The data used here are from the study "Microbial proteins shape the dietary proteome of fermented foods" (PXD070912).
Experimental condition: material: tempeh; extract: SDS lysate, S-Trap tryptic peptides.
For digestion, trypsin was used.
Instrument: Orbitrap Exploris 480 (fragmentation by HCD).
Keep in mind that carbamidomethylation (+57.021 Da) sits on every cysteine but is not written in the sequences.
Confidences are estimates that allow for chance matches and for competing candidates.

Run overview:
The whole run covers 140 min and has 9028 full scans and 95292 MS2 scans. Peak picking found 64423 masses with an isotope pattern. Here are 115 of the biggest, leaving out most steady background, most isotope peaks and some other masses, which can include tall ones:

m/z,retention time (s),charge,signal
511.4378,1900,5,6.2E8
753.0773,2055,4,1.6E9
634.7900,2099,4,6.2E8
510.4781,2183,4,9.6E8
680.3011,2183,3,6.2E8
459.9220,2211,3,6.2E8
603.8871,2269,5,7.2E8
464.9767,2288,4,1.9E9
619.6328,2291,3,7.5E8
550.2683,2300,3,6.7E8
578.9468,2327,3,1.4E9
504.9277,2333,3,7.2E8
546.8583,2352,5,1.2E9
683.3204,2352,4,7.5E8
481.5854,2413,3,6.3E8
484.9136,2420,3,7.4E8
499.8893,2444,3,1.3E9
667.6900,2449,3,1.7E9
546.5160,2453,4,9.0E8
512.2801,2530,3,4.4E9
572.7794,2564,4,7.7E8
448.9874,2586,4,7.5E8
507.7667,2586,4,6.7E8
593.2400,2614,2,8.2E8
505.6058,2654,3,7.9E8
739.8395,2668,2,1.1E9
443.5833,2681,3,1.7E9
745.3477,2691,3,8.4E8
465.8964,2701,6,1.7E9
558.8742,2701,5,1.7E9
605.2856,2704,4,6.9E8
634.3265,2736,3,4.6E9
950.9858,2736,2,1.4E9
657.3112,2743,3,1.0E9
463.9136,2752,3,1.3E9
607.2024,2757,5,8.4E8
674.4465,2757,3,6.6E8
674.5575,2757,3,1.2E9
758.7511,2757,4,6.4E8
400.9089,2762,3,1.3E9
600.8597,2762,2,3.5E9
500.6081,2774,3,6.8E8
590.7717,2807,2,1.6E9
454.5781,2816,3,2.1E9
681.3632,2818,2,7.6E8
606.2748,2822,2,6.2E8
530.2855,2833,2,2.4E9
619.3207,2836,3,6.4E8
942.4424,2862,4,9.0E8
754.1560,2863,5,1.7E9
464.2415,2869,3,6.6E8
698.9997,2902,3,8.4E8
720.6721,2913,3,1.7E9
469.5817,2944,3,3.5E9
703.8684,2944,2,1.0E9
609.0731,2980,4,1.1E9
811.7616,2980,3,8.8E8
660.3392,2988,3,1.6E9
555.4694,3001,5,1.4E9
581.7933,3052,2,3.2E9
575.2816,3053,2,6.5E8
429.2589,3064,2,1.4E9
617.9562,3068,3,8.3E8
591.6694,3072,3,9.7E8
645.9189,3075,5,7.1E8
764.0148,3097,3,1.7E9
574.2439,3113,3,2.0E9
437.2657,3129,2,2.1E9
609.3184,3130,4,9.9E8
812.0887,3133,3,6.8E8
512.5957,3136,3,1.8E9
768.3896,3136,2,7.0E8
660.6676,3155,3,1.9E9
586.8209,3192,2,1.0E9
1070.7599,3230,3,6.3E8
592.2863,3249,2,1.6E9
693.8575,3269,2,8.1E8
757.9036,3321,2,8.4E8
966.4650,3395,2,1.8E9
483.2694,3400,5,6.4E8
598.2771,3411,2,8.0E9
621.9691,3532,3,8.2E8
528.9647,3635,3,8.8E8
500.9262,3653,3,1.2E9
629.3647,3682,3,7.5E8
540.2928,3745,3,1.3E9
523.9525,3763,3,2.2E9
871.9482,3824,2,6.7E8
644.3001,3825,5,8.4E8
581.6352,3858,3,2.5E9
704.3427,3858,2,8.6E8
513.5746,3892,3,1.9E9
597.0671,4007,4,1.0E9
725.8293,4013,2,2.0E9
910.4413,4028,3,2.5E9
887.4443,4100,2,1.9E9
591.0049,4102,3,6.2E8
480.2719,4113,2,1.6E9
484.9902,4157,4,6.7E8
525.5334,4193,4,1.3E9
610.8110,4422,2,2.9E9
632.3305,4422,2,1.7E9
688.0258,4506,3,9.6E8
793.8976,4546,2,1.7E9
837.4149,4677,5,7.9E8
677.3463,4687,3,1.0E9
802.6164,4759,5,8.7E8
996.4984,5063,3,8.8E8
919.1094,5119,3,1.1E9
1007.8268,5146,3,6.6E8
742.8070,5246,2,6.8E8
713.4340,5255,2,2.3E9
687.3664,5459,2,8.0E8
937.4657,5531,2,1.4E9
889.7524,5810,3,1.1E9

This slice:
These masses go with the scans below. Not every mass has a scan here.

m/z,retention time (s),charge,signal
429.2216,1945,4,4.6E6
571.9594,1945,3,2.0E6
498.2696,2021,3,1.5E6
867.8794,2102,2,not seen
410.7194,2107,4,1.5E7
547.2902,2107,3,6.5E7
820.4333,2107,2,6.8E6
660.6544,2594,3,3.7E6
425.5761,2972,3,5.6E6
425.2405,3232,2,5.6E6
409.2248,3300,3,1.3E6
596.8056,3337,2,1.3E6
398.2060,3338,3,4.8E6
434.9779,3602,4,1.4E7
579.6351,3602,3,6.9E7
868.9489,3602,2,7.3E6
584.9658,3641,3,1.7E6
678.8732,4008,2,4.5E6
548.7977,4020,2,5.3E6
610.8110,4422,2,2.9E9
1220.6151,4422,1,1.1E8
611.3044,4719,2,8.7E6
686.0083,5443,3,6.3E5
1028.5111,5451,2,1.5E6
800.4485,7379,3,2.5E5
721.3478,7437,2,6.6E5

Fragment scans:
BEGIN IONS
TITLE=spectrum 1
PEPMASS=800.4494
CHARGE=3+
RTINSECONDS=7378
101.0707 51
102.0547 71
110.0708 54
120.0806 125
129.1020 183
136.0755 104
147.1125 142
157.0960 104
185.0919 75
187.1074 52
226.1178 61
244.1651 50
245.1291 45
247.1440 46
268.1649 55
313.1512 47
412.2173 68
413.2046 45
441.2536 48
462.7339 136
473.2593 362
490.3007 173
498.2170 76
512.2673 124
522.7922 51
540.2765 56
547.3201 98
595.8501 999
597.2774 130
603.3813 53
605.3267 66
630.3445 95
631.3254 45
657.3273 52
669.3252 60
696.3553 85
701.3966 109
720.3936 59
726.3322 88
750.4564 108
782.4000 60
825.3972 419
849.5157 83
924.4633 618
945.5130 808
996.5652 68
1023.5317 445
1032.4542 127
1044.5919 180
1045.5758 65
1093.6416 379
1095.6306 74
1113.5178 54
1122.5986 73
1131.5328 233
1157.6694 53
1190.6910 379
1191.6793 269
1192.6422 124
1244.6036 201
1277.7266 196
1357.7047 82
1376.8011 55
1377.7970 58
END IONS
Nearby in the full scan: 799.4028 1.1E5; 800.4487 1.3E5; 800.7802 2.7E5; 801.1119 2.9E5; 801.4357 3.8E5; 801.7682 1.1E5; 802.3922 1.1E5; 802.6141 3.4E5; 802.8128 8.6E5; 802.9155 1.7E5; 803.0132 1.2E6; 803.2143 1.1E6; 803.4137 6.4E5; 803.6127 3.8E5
Best match: VPGEDVVEVVVSPPFVFLPFVK [secure]
Explained peaks:
102.0547,imm E
120.0806,imm F
129.1020,y1-H2O
147.1125,y1
157.0960,int SP-CO
185.0919,int SP
187.1074,int VS
245.1291,int PF
490.3007,y4
498.2170,b5
547.3201,y9²⁺
595.8501,y10²⁺
603.3813,y5
696.3553,b7
701.3966,int PPFVFL
750.4564,y6
825.3972,b8
849.5157,y7
924.4633,b9
1023.5317,b10
1093.6416,y9
1122.5986,b11
1190.6910,y10
1277.7266,y11
1376.8011,y12
1377.7970,y12+i
Probably co-isolated: VFDGELQEGGVLIVPQNFAVAAK, charge 3, m/z 801.10; its peaks: b2 247.1440, y9 945.5130, b10 1032.4542, b11 1131.5328, y11 1157.6694, b12 1244.6036

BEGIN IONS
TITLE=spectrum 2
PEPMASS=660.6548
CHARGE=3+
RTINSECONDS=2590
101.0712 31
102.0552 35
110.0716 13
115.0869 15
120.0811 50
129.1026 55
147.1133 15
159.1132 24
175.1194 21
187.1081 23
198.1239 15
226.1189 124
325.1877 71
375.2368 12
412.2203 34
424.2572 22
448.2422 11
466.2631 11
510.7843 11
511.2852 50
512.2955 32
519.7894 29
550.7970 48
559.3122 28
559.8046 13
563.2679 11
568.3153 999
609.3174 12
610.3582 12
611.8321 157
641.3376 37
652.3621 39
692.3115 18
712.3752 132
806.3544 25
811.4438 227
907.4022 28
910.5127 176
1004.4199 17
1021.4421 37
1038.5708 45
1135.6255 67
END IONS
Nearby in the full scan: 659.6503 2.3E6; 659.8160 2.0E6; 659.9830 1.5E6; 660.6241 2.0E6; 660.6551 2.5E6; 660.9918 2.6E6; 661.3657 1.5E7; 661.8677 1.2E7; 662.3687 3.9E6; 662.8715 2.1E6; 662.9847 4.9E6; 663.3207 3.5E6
Best match: KHFLAQSFNTNEDTAEK [probable]
Explained peaks:
101.0712,imm Q
102.0552,imm E
110.0716,imm H
120.0811,imm F
129.1026,y1-H2O
147.1133,y1
448.2422,y4
563.2679,y5
692.3115,y6
806.3544,y7
907.4022,y8
1004.4199,y9-NH3
1021.4421,y9

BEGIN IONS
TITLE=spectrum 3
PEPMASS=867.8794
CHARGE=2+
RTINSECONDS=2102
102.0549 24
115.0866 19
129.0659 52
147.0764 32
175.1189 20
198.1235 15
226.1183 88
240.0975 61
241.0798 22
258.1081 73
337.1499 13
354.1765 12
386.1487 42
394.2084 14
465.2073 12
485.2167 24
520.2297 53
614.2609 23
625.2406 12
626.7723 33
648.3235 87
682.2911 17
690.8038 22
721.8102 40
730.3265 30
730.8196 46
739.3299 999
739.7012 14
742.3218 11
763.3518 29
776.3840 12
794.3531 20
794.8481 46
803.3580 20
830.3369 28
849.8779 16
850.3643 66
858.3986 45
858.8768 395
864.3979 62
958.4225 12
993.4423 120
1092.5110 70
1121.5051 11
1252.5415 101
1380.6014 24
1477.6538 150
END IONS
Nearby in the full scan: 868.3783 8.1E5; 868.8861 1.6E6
Best match: EQPQCVETDKGCQR [secure]
Explained peaks:
102.0549,a1
175.1189,y1
198.1235,int QP-CO
226.1183,int QP
240.0975,b2-H2O
241.0798,b2-NH3
258.1081,b2
337.1499,b3-H2O
354.1765,int QPQ
386.1487,int PQC
465.2073,b4-H2O
485.2167,int PQCV
520.2297,y4
614.2609,int PQCVE
625.2406,b5-H2O
626.7723,y10²⁺
648.3235,y5
682.2911,y11-NH3²⁺
690.8038,y11²⁺
730.3265,y12-H2O²⁺
730.8196,y12-NH3²⁺
739.3299,y12²⁺
742.3218,b6
763.3518,y6
794.3531,y13-H2O²⁺
794.8481,y13-NH3²⁺
803.3580,y13²⁺
858.8768,precursor-H2O²⁺
864.3979,y7
993.4423,y8
1092.5110,y9
1252.5415,y10
1380.6014,y11
1477.6538,y12

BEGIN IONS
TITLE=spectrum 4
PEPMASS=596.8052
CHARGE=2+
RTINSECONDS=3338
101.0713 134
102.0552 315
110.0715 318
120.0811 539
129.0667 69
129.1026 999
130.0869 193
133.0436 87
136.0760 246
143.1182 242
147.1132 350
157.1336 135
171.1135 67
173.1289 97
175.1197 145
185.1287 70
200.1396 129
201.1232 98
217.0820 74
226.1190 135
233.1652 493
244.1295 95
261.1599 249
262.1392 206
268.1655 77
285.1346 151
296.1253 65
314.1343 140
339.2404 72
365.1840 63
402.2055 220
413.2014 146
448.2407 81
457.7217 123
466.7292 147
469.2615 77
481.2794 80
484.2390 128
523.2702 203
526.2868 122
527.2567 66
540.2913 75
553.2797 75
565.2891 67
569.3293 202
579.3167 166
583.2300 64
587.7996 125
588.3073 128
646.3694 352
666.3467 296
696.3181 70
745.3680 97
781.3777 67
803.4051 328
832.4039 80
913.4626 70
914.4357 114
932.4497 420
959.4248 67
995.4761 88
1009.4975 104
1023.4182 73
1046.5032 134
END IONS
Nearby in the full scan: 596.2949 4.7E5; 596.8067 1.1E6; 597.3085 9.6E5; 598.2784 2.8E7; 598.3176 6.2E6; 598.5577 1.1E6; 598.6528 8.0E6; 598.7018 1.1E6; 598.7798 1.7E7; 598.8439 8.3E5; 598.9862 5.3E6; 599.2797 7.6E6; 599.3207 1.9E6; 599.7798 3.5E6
Best match: FLEHAFSVDK [secure]
Explained peaks:
102.0552,imm E
110.0715,imm H
120.0811,imm F
129.1026,y1-H2O
130.0869,y1-NH3
147.1132,y1
233.1652,a2
244.1295,y2-H2O
261.1599,b2
262.1392,y2
402.2055,y7²⁺
448.2407,y4
457.7217,y8-H2O²⁺
466.7292,y8²⁺
523.2702,y9²⁺
527.2567,b4
587.7996,precursor-H2O²⁺
666.3467,y6
745.3680,b6
803.4051,y7
832.4039,b7
913.4626,b8-H2O
914.4357,y8-H2O
932.4497,y8
1046.5032,b9

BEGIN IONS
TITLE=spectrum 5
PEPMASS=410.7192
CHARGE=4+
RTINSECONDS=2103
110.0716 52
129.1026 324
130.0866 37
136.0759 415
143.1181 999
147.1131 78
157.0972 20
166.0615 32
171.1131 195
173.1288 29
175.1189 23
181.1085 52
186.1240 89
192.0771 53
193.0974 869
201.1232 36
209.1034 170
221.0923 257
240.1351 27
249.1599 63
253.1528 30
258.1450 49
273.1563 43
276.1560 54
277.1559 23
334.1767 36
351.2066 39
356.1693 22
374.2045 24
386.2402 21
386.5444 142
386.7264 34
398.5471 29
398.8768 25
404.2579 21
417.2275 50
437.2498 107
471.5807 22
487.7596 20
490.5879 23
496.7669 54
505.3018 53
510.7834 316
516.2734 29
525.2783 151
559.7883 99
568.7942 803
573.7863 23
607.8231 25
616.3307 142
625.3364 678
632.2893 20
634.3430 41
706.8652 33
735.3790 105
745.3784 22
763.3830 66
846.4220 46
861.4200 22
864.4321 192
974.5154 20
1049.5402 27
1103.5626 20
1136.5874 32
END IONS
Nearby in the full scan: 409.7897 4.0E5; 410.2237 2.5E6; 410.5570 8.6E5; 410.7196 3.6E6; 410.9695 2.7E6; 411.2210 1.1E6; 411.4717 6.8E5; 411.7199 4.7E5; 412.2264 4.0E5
Best match: AVGYLSGKTEETKEK [secure]
Explained peaks:
129.1026,y1-H2O
130.0866,y1-NH3
136.0759,imm Y
143.1181,a2
147.1131,y1
157.0972,int VG
171.1131,b2
173.1288,int LS-CO
186.1240,int GK
193.0974,int GY-CO
201.1232,int LS
221.0923,int GY
249.1599,int YL-CO
253.1528,y4²⁺
258.1450,y2-H2O
273.1563,int SGK
276.1560,y2
277.1559,int YL
334.1767,int GYL
374.2045,int SGKT
386.2402,y3-H2O
417.2275,y11³⁺
471.5807,y12³⁺
487.7596,y8-H2O²⁺
490.5879,y13³⁺
496.7669,y8²⁺
505.3018,y4
516.2734,y9-H2O²⁺
525.2783,y9²⁺
559.7883,y10-H2O²⁺
568.7942,y10²⁺
616.3307,y5-H2O
625.3364,y11²⁺
634.3430,y5
706.8652,y12²⁺
735.3790,y13²⁺
745.3784,y6-H2O
763.3830,y6
846.4220,y7-H2O
864.4321,y7
974.5154,y8-H2O
1049.5402,y9
1136.5874,y10

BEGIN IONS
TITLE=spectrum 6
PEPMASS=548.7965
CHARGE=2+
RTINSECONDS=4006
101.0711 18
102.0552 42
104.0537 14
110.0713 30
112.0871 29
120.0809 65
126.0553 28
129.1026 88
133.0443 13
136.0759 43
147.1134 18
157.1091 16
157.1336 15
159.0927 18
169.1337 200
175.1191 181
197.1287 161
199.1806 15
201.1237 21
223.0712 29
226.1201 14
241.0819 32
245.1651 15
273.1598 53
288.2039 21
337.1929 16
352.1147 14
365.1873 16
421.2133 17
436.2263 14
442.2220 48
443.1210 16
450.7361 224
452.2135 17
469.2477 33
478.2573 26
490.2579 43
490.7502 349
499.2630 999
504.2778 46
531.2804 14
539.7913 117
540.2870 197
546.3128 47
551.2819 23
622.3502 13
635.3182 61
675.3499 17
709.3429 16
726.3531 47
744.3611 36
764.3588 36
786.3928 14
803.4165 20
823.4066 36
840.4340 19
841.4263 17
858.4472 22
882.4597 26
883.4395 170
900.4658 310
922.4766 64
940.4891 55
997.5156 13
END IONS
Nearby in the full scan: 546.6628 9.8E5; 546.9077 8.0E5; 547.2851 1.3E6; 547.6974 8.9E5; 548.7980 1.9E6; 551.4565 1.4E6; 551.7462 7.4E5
Best match: VPPQESQRR [secure]
Explained peaks:
101.0711,imm Q
102.0552,imm E
112.0871,imm R-NH3
157.1091,y1-H2O
169.1337,a2
175.1191,y1
197.1287,b2
226.1201,int PQ
442.2220,y7-NH3²⁺
450.7361,y7²⁺
452.2135,int PPQE
490.2579,y8-H2O²⁺
490.7502,y8-NH3²⁺
499.2630,y8²⁺
539.7913,precursor-H2O²⁺
540.2870,precursor-NH3²⁺
546.3128,y4
551.2819,b5
675.3499,y5
726.3531,int PQESQR
786.3928,y6-NH3
803.4165,y6
882.4597,y7-H2O
883.4395,y7-NH3
900.4658,y7
922.4766,b8
997.5156,y8

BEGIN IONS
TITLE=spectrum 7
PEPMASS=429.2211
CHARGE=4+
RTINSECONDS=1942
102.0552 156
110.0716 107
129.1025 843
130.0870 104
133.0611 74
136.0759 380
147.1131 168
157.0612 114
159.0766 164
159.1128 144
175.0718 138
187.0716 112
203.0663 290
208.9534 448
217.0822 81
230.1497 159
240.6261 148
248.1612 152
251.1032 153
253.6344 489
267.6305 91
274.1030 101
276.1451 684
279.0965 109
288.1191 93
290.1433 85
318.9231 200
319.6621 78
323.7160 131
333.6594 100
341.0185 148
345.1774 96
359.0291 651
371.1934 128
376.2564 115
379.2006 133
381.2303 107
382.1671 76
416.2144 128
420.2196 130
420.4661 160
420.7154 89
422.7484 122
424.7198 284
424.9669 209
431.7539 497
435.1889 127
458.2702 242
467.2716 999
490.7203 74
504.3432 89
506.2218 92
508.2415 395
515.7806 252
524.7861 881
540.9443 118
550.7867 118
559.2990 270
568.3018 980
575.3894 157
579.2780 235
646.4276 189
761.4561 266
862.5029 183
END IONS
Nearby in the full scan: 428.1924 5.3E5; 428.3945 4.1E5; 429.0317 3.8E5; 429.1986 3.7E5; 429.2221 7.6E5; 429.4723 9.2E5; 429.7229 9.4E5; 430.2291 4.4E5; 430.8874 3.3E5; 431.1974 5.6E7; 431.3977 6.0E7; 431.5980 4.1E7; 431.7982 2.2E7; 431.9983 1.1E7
Best match: TKDYASDATDAAKKTK [secure]
Explained peaks:
129.1025,y1-H2O
130.0870,y1-NH3
136.0759,imm Y
147.1131,y1
159.0766,int AS
175.0718,int SD-CO
187.0716,int DA
203.0663,int SD
217.0822,int TD
230.1497,b2
248.1612,y2
251.1032,int DY-CO
274.1030,int ASD
279.0965,int DY
288.1191,int DAT
290.1433,b5²⁺
323.7160,y6²⁺
333.6594,b6²⁺
345.1774,b3
376.2564,y3
379.2006,y11³⁺
381.2303,y7²⁺
382.1671,b7-H2O²⁺
422.7484,y8-H2O²⁺
424.7198,precursor-H2O⁴⁺
424.9669,precursor-NH3⁴⁺
431.7539,y8²⁺
458.2702,y9-H2O²⁺
467.2716,y9²⁺
508.2415,b4
515.7806,y10-H2O²⁺
524.7861,y10²⁺
559.2990,y11-H2O²⁺
568.3018,y11²⁺
575.3894,y5
579.2780,b5
646.4276,y6
761.4561,y7
862.5029,y8

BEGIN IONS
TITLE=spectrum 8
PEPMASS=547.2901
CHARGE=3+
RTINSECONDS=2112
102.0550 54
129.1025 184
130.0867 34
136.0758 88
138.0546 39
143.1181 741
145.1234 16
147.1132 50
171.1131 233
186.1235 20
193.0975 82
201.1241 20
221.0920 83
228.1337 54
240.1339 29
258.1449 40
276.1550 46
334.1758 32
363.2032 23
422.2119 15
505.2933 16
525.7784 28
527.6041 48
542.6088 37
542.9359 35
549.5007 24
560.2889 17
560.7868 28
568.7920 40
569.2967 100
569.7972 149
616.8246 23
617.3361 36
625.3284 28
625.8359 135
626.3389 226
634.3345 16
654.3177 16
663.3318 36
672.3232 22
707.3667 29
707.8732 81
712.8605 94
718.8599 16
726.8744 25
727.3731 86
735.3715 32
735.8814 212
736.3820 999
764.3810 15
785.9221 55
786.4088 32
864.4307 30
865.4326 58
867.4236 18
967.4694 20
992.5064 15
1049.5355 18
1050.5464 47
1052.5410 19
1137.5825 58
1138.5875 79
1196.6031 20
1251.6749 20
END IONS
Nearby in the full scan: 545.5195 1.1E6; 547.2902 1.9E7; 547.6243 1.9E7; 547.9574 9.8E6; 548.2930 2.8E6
The same neutral mass as scan 5, at another charge and at about the same time. Recurring here: that scan's y2, y4, y5, y7, y9, y10²⁺, y11²⁺ and y13²⁺.
Best match: AVGYLSGKTEETKEK [secure]
Explained peaks:
102.0550,imm E
129.1025,y1-H2O
130.0867,y1-NH3
136.0758,imm Y
143.1181,a2
147.1132,y1
171.1131,b2
228.1337,b3
258.1449,y2-H2O
276.1550,y2
334.1758,int GYL
505.2933,y4
560.2889,y10-NH3²⁺
568.7920,y10²⁺
616.8246,y11-NH3²⁺
625.3284,y11²⁺
634.3345,y5
726.8744,y13-NH3²⁺
735.3715,y13²⁺
864.4307,y7
992.5064,y8
1049.5355,y9

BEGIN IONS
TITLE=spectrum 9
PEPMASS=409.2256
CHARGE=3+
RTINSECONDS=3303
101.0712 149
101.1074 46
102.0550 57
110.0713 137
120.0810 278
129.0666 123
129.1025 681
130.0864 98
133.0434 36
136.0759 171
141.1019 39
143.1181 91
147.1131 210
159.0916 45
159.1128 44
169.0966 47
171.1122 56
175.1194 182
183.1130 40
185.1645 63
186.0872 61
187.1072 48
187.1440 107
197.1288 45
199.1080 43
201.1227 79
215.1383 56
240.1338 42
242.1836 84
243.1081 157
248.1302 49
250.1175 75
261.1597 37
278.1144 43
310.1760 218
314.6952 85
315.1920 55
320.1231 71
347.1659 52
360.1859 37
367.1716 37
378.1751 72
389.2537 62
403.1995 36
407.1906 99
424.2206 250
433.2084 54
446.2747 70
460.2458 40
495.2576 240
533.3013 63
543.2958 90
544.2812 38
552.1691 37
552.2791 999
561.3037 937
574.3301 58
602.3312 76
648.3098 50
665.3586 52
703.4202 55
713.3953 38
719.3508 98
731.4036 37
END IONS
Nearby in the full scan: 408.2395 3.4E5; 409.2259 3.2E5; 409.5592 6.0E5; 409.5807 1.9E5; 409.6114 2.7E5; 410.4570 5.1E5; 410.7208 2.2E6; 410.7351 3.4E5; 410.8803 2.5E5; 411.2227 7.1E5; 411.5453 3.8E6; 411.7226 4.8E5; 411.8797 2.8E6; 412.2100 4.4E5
Best match: KLFGDLGANYK [secure]
Explained peaks:
101.0712,int GA-CO
101.1074,a1
120.0810,imm F
129.0666,int GA
129.1025,y1-H2O
130.0864,y1-NH3
136.0759,imm Y
143.1181,int LG-CO
147.1131,y1
171.1122,int LG
186.0872,int AN
242.1836,b2
243.1081,int GAN
248.1302,y4²⁺
250.1175,int NY-CO
261.1597,int LF
278.1144,int NY
310.1760,y2
320.1231,int FGD
389.2537,b3
407.1906,y3-NH3
424.2206,y3
433.2084,int LFGD
446.2747,b4
495.2576,y4
543.2958,b5-H2O
544.2812,b5-NH3
552.2791,y5
561.3037,b5
665.3586,y6
713.3953,b7-H2O
731.4036,b7

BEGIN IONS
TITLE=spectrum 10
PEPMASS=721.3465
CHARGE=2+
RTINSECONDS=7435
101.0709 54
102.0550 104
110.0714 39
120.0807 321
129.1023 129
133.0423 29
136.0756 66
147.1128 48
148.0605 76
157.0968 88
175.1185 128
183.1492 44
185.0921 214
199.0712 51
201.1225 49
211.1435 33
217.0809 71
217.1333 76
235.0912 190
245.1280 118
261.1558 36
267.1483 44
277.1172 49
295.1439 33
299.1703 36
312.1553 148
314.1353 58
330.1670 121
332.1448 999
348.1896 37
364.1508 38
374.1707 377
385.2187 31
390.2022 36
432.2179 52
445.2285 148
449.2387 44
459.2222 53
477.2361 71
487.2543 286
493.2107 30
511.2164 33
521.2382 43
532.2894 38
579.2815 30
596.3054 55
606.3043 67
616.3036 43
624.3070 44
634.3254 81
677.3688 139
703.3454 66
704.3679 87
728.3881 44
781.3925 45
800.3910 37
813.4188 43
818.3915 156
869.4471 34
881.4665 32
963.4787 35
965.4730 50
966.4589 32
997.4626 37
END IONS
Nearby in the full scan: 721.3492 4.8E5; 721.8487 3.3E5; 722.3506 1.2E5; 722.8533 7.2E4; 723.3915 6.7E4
Best match: ESLFFPFELPSE [secure]
Explained peaks:
102.0550,a1
120.0807,imm F
148.0605,y1
157.0968,int PS-CO
183.1492,int LP-CO
185.0921,int PS
199.0712,b2-H2O
201.1225,int SL
211.1435,int LP
217.0809,b2
217.1333,int FP-CO
235.0912,y2
245.1280,int FP
267.1483,int FF-CO
277.1172,int FE
295.1439,int FF
312.1553,b3-H2O
314.1353,y3-H2O
330.1670,b3
332.1448,y3
348.1896,int SLF
374.1707,int PFE
390.2022,int FEL
445.2285,y4
449.2387,a4
459.2222,b4-H2O
477.2361,b4
487.2543,int PFEL
521.2382,int FPFE
596.3054,a5
606.3043,b5-H2O
624.3070,b5
703.3454,b6-H2O
800.3910,y7-H2O
818.3915,y7
965.4730,y8
997.4626,b8

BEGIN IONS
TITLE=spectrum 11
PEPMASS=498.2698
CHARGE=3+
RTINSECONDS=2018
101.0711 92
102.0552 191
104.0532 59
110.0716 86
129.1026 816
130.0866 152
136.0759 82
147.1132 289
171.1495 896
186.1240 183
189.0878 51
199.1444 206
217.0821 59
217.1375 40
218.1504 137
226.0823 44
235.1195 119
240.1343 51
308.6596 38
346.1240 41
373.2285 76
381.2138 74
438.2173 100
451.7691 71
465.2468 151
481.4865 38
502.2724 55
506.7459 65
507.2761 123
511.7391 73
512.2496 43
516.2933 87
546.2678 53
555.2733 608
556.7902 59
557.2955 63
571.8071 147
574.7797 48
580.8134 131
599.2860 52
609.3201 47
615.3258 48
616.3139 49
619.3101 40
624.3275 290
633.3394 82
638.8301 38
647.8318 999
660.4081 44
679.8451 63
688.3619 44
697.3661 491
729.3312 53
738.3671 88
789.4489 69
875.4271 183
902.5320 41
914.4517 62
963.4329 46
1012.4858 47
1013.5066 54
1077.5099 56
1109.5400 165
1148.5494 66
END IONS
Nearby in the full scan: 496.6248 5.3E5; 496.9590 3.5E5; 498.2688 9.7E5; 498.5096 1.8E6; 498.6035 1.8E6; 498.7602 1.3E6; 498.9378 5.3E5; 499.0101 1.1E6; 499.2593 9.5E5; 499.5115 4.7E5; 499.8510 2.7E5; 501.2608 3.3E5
Best match: VVGKPHHEEVYAK [secure]
Explained peaks:
102.0552,imm E
110.0716,imm H
129.1026,y1-H2O
130.0866,y1-NH3
136.0759,imm Y
147.1132,y1
171.1495,a2
186.1240,int GK
199.1444,b2
218.1504,y2
235.1195,int PH
381.2138,y3
438.2173,y7²⁺
465.2468,y12³⁺
506.7459,y8²⁺
546.2678,y9-H2O²⁺
555.2733,y9²⁺
609.3201,y5
638.8301,y11-H2O²⁺
647.8318,y11²⁺
688.3619,y12-H2O²⁺
697.3661,y12²⁺
729.3312,int PHHEEV
738.3671,y6
875.4271,y7
1012.4858,y8
1109.5400,y9

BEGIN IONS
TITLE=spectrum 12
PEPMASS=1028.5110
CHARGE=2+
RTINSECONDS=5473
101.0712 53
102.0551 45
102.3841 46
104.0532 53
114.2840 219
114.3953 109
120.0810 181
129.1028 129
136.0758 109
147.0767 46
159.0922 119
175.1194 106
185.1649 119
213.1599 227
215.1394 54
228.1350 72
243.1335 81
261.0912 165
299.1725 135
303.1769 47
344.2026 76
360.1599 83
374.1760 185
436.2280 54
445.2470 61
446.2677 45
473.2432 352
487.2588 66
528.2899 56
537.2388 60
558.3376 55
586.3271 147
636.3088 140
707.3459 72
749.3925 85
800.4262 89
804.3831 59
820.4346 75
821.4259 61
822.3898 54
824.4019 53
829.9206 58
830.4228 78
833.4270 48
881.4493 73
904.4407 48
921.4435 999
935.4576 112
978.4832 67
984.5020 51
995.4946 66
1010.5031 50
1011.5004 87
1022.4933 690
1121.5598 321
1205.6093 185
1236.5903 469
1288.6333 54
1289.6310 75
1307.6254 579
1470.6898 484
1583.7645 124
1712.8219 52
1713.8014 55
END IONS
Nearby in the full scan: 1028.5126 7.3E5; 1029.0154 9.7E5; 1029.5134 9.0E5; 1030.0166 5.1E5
Best match: IVMELYADVTPSTAENFR [secure]
Explained peaks:
102.0551,imm E
104.0532,imm M
120.0810,imm F
136.0758,imm Y
175.1194,y1
185.1649,a2
213.1599,b2
215.1394,int EL-CO
243.1335,int EL
261.0912,int ME
344.2026,b3
360.1599,int VME
374.1760,int MEL
436.2280,y3
445.2470,a4
473.2432,b4
537.2388,int MELY
558.3376,a5
586.3271,b5
636.3088,y5
749.3925,b6
820.4346,b7
921.4435,y8
935.4576,b8
1022.4933,y9
1121.5598,y10
1236.5903,y11
1307.6254,y12
1470.6898,y13
1583.7645,y14
1712.8219,y15

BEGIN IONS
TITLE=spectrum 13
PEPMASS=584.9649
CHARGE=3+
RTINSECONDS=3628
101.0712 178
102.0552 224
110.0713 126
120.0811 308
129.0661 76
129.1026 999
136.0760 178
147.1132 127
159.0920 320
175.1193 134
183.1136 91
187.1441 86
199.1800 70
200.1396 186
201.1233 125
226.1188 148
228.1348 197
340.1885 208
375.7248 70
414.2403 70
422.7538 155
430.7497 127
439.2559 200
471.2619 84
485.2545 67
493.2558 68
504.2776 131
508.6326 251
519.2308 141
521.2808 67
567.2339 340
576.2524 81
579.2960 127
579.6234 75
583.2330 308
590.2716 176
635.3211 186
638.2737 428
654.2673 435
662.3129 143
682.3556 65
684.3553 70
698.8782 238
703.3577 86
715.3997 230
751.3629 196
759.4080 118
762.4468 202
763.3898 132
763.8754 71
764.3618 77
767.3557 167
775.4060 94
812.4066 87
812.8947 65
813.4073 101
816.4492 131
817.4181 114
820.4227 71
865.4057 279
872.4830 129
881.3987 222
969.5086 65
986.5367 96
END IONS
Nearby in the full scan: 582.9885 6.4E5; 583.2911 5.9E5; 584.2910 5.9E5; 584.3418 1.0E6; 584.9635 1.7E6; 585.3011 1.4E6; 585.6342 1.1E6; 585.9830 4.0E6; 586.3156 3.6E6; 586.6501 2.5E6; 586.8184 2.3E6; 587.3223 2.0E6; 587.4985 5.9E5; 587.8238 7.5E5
Best match: KMEKELINLATM(ox)CR [secure]
Explained peaks:
102.0552,imm E
175.1193,y1
485.2545,b8-NH3²⁺
579.2960,precursor-NH3³⁺
583.2330,y4
590.2716,y5-CH4SO
654.2673,y5
703.3577,y6-CH4SO
759.4080,b6
767.3557,y6
812.8947,y13²⁺
881.3987,y7
969.5086,b8-NH3
986.5367,b8

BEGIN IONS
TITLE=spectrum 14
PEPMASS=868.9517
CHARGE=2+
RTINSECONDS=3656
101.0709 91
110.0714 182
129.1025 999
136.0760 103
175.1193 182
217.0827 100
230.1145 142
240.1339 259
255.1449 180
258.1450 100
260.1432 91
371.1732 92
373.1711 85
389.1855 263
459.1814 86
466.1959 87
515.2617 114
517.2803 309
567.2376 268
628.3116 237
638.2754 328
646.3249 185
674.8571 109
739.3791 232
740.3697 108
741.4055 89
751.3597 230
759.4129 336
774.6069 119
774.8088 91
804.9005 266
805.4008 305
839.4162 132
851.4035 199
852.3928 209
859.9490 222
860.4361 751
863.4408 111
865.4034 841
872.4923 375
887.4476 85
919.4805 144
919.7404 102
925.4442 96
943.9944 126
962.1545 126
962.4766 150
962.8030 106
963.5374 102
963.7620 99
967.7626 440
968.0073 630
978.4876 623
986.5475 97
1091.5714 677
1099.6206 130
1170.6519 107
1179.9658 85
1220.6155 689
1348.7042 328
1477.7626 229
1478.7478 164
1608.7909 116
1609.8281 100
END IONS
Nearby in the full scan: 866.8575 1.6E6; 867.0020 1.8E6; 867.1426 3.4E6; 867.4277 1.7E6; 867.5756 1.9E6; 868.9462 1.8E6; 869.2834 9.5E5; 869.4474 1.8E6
Compared with scan 13, this peptide measures about 15.98 Da lighter. Recurring here: that scan's b6 and y1. Shifted by that mass, divided by the ion's charge: scan 13's y4 to 567.2376, y5 to 638.2754, y6 to 751.3597, y7 to 865.4034, y13²⁺ to 804.9005.
Best match: KMEKELINLATMCR [secure]
Explained peaks:
175.1193,y1
240.1339,int EK-H2O
258.1450,int EK
260.1432,b2
371.1732,b3-H2O
389.1855,b3
466.1959,y3
517.2803,b4
567.2376,y4
628.3116,b5-H2O
638.2754,y5
646.3249,b5
674.8571,y11²⁺
739.3791,y12²⁺
751.3597,y6
759.4129,b6
804.9005,y13²⁺
805.4008,y13²⁺+i
859.9490,precursor-H2O²⁺
860.4361,precursor-NH3²⁺
865.4034,y7
872.4923,b7
978.4876,y8
1091.5714,y9
1099.6206,b9
1170.6519,b10
1220.6155,y10
1348.7042,y11
1477.7626,y12
1608.7909,y13

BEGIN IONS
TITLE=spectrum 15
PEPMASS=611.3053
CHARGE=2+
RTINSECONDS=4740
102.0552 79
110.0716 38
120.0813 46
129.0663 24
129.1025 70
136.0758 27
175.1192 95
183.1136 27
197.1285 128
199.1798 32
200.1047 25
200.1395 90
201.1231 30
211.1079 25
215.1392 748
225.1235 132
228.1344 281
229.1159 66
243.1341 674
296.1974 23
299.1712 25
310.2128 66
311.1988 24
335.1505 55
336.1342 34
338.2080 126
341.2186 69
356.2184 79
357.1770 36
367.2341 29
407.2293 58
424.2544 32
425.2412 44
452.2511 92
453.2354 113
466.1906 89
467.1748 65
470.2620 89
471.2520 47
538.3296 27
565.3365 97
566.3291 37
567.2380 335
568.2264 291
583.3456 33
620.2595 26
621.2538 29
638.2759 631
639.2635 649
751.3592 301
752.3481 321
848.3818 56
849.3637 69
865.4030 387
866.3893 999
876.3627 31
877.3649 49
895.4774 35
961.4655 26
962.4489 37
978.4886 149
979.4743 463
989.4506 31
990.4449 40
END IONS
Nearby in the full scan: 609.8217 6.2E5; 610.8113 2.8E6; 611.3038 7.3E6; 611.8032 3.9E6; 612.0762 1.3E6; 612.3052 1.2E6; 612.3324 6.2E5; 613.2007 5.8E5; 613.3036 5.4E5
Best match: ELINLATMCR as its M+1 isotope [uncertain]
Explained peaks:
102.0552,a1
175.1192,y1
200.1395,int IN-CO
215.1392,a2
225.1235,b2-H2O
228.1344,int IN
243.1341,b2
299.1712,int NLA
335.1505,y2
338.2080,b3-H2O
341.2186,int LIN
356.2184,b3
452.2511,b4-H2O
453.2354,b4-NH3
466.1906,y3
470.2620,b4
565.3365,b5-H2O
567.2380,y4
583.3456,b5
620.2595,y5-H2O
621.2538,y5-NH3
638.2759,y5
751.3592,y6
848.3818,y7-NH3
865.4030,y7
961.4655,y8-NH3
978.4886,y8

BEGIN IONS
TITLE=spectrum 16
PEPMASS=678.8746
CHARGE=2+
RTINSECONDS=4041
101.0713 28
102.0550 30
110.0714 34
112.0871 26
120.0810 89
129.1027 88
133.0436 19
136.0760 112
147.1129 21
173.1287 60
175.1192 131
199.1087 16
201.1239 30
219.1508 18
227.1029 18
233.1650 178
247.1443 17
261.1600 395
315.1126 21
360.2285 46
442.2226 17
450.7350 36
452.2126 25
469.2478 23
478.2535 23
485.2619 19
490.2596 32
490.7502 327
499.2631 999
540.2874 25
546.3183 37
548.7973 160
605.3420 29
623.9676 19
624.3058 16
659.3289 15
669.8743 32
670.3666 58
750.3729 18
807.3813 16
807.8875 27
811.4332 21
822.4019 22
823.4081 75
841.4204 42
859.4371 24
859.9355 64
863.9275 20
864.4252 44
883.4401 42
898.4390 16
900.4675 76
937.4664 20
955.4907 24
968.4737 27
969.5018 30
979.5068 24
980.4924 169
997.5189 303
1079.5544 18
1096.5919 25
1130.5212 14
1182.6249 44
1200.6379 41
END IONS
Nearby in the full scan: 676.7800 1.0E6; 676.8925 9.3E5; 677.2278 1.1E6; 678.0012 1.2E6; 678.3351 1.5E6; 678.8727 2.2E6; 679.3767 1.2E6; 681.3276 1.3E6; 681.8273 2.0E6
Compared with scan 6, the neutral mass is about 260.16 Da heavier. Shared peaks include scan 6's y1, y4, y7, y7²⁺, y8 and y8²⁺. Moved by the same mass: that scan's b5 to 811.4332 (b7 here), b8 to 1182.6249 (b10 here).
Best match: FLVPPQESQRR [secure]
Explained peaks:
101.0713,imm Q
102.0550,imm E
112.0871,imm R-NH3
120.0810,imm F
175.1192,y1
233.1650,a2
261.1600,b2
360.2285,b3
442.2226,y7-NH3²⁺
450.7350,y7²⁺
452.2126,int PPQE
490.2596,y8-H2O²⁺
490.7502,y8-NH3²⁺
499.2631,y8²⁺
540.2874,y9-NH3²⁺
546.3183,y4
548.7973,y9²⁺
605.3420,y10²⁺
669.8743,precursor-H2O²⁺
670.3666,precursor-NH3²⁺
811.4332,b7
883.4401,y7-NH3
900.4675,y7
979.5068,y8-H2O
980.4924,y8-NH3
997.5189,y8
1079.5544,y9-NH3
1096.5919,y9
1182.6249,b10

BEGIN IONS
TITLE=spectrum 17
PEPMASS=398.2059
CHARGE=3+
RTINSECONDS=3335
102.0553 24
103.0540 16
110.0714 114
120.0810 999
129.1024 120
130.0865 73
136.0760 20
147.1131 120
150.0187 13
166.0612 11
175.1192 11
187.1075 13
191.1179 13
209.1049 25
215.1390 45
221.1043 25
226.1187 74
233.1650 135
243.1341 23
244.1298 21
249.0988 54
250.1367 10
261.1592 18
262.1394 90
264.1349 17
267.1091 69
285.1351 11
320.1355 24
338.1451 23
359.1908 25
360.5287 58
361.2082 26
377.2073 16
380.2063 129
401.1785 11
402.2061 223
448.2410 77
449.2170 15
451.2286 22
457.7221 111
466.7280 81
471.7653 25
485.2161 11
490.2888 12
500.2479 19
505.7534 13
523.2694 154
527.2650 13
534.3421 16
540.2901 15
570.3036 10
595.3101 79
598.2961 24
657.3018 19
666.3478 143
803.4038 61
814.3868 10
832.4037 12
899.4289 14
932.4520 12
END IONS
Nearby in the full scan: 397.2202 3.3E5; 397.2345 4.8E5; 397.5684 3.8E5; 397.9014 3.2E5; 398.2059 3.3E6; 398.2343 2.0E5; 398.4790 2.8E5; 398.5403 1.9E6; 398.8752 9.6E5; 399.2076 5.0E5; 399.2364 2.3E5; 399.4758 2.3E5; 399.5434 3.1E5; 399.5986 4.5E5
The same neutral mass as scan 4, in a different charge state and at about the same time. Shared peaks include that scan's y2, y4, y6, y7, y7²⁺, y8, y8²⁺ and y9²⁺.
Best match: FLEHAFSVDK [secure]
Explained peaks:
102.0553,imm E
110.0714,imm H
120.0810,imm F
129.1024,y1-H2O
130.0865,y1-NH3
147.1131,y1
187.1075,int SV
209.1049,int HA
215.1390,int LE-CO
233.1650,a2
243.1341,int LE
244.1298,y2-H2O
249.0988,int EH-H2O
261.1592,b2
262.1394,y2
264.1349,b4²⁺
267.1091,int EH
320.1355,int EHA-H2O
338.1451,int EHA
361.2082,y3
402.2061,y7²⁺
448.2410,y4
451.2286,int LEHA
457.7221,y8-H2O²⁺
466.7280,y8²⁺
485.2161,int EHAF
523.2694,y9²⁺
527.2650,b4
570.3036,a5
595.3101,y5
598.2961,b5
666.3478,y6
803.4038,y7
814.3868,b7-H2O
832.4037,b7
932.4520,y8

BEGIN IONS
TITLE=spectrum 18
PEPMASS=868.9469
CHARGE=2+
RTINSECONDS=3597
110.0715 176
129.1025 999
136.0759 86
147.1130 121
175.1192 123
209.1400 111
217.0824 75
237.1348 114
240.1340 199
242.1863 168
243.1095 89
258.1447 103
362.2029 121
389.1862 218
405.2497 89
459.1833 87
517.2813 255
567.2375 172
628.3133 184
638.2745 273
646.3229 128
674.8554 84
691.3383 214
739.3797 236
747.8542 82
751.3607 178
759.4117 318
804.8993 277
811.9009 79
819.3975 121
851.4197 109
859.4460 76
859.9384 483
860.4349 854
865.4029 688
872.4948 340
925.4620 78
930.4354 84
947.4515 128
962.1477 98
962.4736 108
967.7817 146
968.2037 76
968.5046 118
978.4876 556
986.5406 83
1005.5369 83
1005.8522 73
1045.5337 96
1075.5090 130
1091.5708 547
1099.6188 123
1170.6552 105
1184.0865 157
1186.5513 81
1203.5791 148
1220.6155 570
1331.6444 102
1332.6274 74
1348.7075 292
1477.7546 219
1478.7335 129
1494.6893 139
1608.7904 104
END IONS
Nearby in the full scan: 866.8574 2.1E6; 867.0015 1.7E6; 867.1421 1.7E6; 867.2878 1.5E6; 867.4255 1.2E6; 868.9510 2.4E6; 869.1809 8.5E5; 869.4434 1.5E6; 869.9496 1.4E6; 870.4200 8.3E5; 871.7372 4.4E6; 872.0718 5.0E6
Same precursor as scan 14. Shared peaks include that scan's y9, y10, y11, y11²⁺, y12, y12²⁺, y13 and y13²⁺.
Best match: KMEKELINLATMCR [secure]
Explained peaks:
175.1192,y1
240.1340,int EK-H2O
258.1447,int EK
389.1862,b3
517.2813,b4
567.2375,y4
628.3133,b5-H2O
638.2745,y5
646.3229,b5
674.8554,y11²⁺
739.3797,y12²⁺
751.3607,y6
759.4117,b6
804.8993,y13²⁺
859.9384,precursor-H2O²⁺
860.4349,precursor-NH3²⁺
865.4029,y7
872.4948,b7
978.4876,y8
986.5406,b8
1091.5708,y9
1099.6188,b9
1170.6552,b10
1203.5791,y10-NH3
1220.6155,y10
1348.7075,y11
1477.7546,y12
1608.7904,y13

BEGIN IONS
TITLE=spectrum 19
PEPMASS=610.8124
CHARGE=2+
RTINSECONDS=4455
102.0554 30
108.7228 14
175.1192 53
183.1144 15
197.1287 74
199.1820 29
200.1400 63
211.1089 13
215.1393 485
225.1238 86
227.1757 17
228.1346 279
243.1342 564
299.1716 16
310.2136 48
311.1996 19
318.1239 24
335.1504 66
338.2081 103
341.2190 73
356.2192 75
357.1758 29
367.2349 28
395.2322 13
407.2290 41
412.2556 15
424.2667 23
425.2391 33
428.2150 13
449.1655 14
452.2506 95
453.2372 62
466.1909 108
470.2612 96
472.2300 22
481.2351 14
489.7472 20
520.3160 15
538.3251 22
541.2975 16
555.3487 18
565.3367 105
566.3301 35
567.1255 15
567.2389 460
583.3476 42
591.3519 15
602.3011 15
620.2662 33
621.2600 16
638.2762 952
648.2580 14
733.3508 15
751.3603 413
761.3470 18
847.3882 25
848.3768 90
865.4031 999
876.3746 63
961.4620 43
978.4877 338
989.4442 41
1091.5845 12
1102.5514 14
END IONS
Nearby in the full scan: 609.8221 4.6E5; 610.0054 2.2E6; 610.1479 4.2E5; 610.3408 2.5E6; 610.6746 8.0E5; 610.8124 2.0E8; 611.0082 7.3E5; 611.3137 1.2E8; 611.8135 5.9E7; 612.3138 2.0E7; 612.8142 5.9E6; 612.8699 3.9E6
Relative to scan 18, the neutral mass is about 516.27 Da lighter. Recurring here: that scan's y1, y4, y5, y6, y7 and y8. Moved by the same mass: scan 18's b7 to 356.2192 (b3 here), b8 to 470.2612 (b4 here), b9 to 583.3476 (b5 here).
Best match: ELINLATMCR [secure]
Explained peaks:
102.0554,a1
175.1192,y1
199.1820,int LI-CO
200.1400,int IN-CO
215.1393,a2
225.1238,b2-H2O
227.1757,int LI
228.1346,int IN
243.1342,b2
299.1716,int NLA
318.1239,y2-NH3
335.1504,y2
338.2081,b3-H2O
341.2190,int LIN
356.2192,b3
412.2556,int INLA
449.1655,y3-NH3
452.2506,b4-H2O
453.2372,b4-NH3
466.1909,y3
470.2612,b4
481.2351,y8-NH3²⁺
489.7472,y8²⁺
555.3487,a5
565.3367,b5-H2O
567.2389,y4
583.3476,b5
602.3011,precursor-NH3²⁺
620.2662,y5-H2O
638.2762,y5
733.3508,y6-H2O
751.3603,y6
847.3882,y7-H2O
848.3768,y7-NH3
865.4031,y7
961.4620,y8-NH3
978.4877,y8

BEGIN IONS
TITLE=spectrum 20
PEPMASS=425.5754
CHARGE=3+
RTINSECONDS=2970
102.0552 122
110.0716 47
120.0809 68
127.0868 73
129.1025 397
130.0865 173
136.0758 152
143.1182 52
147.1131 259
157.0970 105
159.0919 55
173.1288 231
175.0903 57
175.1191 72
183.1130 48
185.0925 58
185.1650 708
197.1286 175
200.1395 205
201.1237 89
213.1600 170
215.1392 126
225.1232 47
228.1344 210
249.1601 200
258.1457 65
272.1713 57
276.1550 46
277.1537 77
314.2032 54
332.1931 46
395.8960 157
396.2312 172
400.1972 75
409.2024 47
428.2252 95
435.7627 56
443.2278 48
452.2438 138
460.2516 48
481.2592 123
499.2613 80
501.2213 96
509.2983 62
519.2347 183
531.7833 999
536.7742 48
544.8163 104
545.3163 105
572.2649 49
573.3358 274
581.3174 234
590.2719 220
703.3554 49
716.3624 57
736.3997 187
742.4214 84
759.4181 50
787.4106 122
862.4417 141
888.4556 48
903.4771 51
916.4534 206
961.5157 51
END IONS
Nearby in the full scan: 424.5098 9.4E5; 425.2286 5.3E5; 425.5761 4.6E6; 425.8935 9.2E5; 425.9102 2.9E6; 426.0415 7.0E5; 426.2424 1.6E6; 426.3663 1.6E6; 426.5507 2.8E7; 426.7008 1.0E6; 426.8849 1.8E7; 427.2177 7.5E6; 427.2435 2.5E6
Best match: LVTVDRPFAEK [secure]
Explained peaks:
102.0552,imm E
120.0809,imm F
129.1025,y1-H2O
130.0865,y1-NH3
147.1131,y1
185.1650,a2
213.1600,b2
258.1457,y2-H2O
276.1550,y2
481.2592,y8²⁺
531.7833,y9²⁺
581.3174,y10²⁺
862.4417,y7
961.5157,y8

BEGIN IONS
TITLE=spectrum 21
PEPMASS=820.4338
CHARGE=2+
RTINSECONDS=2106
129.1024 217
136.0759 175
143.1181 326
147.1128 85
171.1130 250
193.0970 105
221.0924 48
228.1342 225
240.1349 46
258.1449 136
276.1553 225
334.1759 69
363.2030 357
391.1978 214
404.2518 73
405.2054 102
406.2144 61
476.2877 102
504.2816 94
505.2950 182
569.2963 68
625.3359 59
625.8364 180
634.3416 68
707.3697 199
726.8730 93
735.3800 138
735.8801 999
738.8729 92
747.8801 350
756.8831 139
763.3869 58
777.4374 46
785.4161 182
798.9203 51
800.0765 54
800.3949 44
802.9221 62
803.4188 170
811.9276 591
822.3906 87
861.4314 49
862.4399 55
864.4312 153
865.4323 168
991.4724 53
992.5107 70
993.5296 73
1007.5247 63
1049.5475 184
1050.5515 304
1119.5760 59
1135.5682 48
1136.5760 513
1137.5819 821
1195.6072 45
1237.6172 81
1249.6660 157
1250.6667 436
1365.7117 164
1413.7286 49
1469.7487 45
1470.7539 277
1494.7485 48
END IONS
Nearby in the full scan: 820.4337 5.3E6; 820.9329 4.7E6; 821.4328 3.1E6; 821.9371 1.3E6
Same neutral mass as scan 8, in a different charge state and at about the same time. Recurring here: scan 8's y1, y2, y4, y5, y7, y9, y11²⁺ and y13²⁺.
Best match: AVGYLSGKTEETKEK [secure]
Explained peaks:
129.1024,y1-H2O
136.0759,imm Y
143.1181,a2
147.1128,y1
171.1130,b2
228.1342,b3
258.1449,y2-H2O
276.1553,y2
334.1759,int GYL
363.2030,a4
391.1978,b4
404.2518,y3
476.2877,a5
504.2816,b5
505.2950,y4
625.3359,y11²⁺
634.3416,y5
735.3800,y13²⁺
763.3869,y6
864.4312,y7
865.4323,y7+i
1049.5475,y9
1135.5682,b11
1136.5760,y10
1249.6660,y11
1469.7487,y13

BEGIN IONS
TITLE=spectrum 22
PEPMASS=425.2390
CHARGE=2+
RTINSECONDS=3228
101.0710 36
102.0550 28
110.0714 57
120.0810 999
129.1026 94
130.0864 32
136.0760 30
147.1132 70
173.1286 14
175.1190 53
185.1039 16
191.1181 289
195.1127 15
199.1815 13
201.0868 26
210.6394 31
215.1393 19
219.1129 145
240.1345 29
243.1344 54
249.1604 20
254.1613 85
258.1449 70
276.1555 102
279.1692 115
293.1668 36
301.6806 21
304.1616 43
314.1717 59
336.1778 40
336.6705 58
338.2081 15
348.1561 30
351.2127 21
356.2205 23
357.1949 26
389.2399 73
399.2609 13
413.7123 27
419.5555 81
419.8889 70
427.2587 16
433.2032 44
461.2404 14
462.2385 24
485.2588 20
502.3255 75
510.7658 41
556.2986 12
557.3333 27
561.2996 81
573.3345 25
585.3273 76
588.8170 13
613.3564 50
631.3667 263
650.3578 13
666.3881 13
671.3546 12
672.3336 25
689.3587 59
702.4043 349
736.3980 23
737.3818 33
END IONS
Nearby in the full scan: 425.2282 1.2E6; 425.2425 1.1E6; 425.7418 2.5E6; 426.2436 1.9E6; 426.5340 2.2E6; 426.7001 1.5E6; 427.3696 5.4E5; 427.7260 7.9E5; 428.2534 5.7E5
Best match: FAEILEK [uncertain]; else FAELLEK [uncertain]
Mass alone cannot separate the I and L versions.
Explained peaks for the leading candidate:
102.0550,imm E
120.0810,imm F
129.1026,y1-H2O
130.0864,y1-NH3
147.1132,y1
191.1181,a2
201.0868,int AE
215.1393,int EI-CO
219.1129,b2
243.1344,int EI
258.1449,y2-H2O
276.1555,y2
314.1717,int AEI
338.2081,int EIL-H2O
348.1561,b3
356.2205,int EIL
389.2399,y3
427.2587,int AEIL
461.2404,b4
485.2588,int EILE
502.3255,y4
613.3564,y5-H2O
631.3667,y5
702.4043,y6

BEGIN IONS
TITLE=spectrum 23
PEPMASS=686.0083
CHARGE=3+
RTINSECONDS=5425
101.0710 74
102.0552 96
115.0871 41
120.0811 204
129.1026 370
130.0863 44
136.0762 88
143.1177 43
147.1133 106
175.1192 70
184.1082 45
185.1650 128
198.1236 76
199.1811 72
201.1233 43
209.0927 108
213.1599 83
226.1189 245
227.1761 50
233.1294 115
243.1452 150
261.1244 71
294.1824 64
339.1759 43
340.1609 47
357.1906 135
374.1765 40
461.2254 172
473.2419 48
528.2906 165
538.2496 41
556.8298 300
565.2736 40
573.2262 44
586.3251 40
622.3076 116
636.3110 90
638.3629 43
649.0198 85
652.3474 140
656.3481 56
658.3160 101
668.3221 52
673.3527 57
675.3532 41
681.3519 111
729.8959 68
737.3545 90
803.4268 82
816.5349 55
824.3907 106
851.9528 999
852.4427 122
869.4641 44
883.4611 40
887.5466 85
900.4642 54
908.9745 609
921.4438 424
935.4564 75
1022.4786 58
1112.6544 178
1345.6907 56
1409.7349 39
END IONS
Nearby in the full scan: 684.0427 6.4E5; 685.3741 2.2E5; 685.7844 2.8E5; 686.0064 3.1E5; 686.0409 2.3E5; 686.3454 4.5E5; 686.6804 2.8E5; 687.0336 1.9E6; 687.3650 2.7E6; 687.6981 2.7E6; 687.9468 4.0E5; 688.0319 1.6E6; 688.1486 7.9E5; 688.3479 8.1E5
Same neutral mass as scan 12, in a different charge state. Recurring here: that scan's b2, b4, b5, b8, y1, y5 and y8.
Best match: IVMELYADVTPSTAENFR [secure]
Explained peaks:
102.0552,imm E
120.0811,imm F
136.0762,imm Y
175.1192,y1
185.1650,a2
213.1599,b2
374.1765,int MEL
461.2254,y8²⁺
473.2419,b4
565.2736,y4
586.3251,b5
636.3110,y5
737.3545,y6
824.3907,y7
921.4438,y8
935.4564,b8

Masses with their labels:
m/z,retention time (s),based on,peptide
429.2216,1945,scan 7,TKDYASDATDAAKKTK
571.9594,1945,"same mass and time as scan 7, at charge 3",TKDYASDATDAAKKTK
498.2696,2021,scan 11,VVGKPHHEEVYAK
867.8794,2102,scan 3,EQPQCVETDKGCQR
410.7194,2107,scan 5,AVGYLSGKTEETKEK
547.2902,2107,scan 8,AVGYLSGKTEETKEK
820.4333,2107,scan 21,AVGYLSGKTEETKEK
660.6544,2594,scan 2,KHFLAQSFNTNEDTAEK
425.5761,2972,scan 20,LVTVDRPFAEK
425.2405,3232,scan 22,FAEILEK (I or L uncertain)
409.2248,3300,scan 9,KLFGDLGANYK
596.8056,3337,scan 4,FLEHAFSVDK
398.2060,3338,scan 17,FLEHAFSVDK
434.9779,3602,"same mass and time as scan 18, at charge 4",KMEKELINLATMCR
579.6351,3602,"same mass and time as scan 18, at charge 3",KMEKELINLATMCR
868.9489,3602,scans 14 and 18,KMEKELINLATMCR
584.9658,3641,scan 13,KMEKELINLATM(ox)CR
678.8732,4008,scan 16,FLVPPQESQRR
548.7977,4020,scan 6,VPPQESQRR
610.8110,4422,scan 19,ELINLATMCR
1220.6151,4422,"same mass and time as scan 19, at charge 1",ELINLATMCR
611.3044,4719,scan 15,ELINLATMCR as its M+1 isotope (only a guess)
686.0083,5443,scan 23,IVMELYADVTPSTAENFR
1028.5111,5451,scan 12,IVMELYADVTPSTAENFR
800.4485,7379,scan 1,VPGEDVVEVVVSPPFVFLPFVK
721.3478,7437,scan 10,ESLFFPFELPSE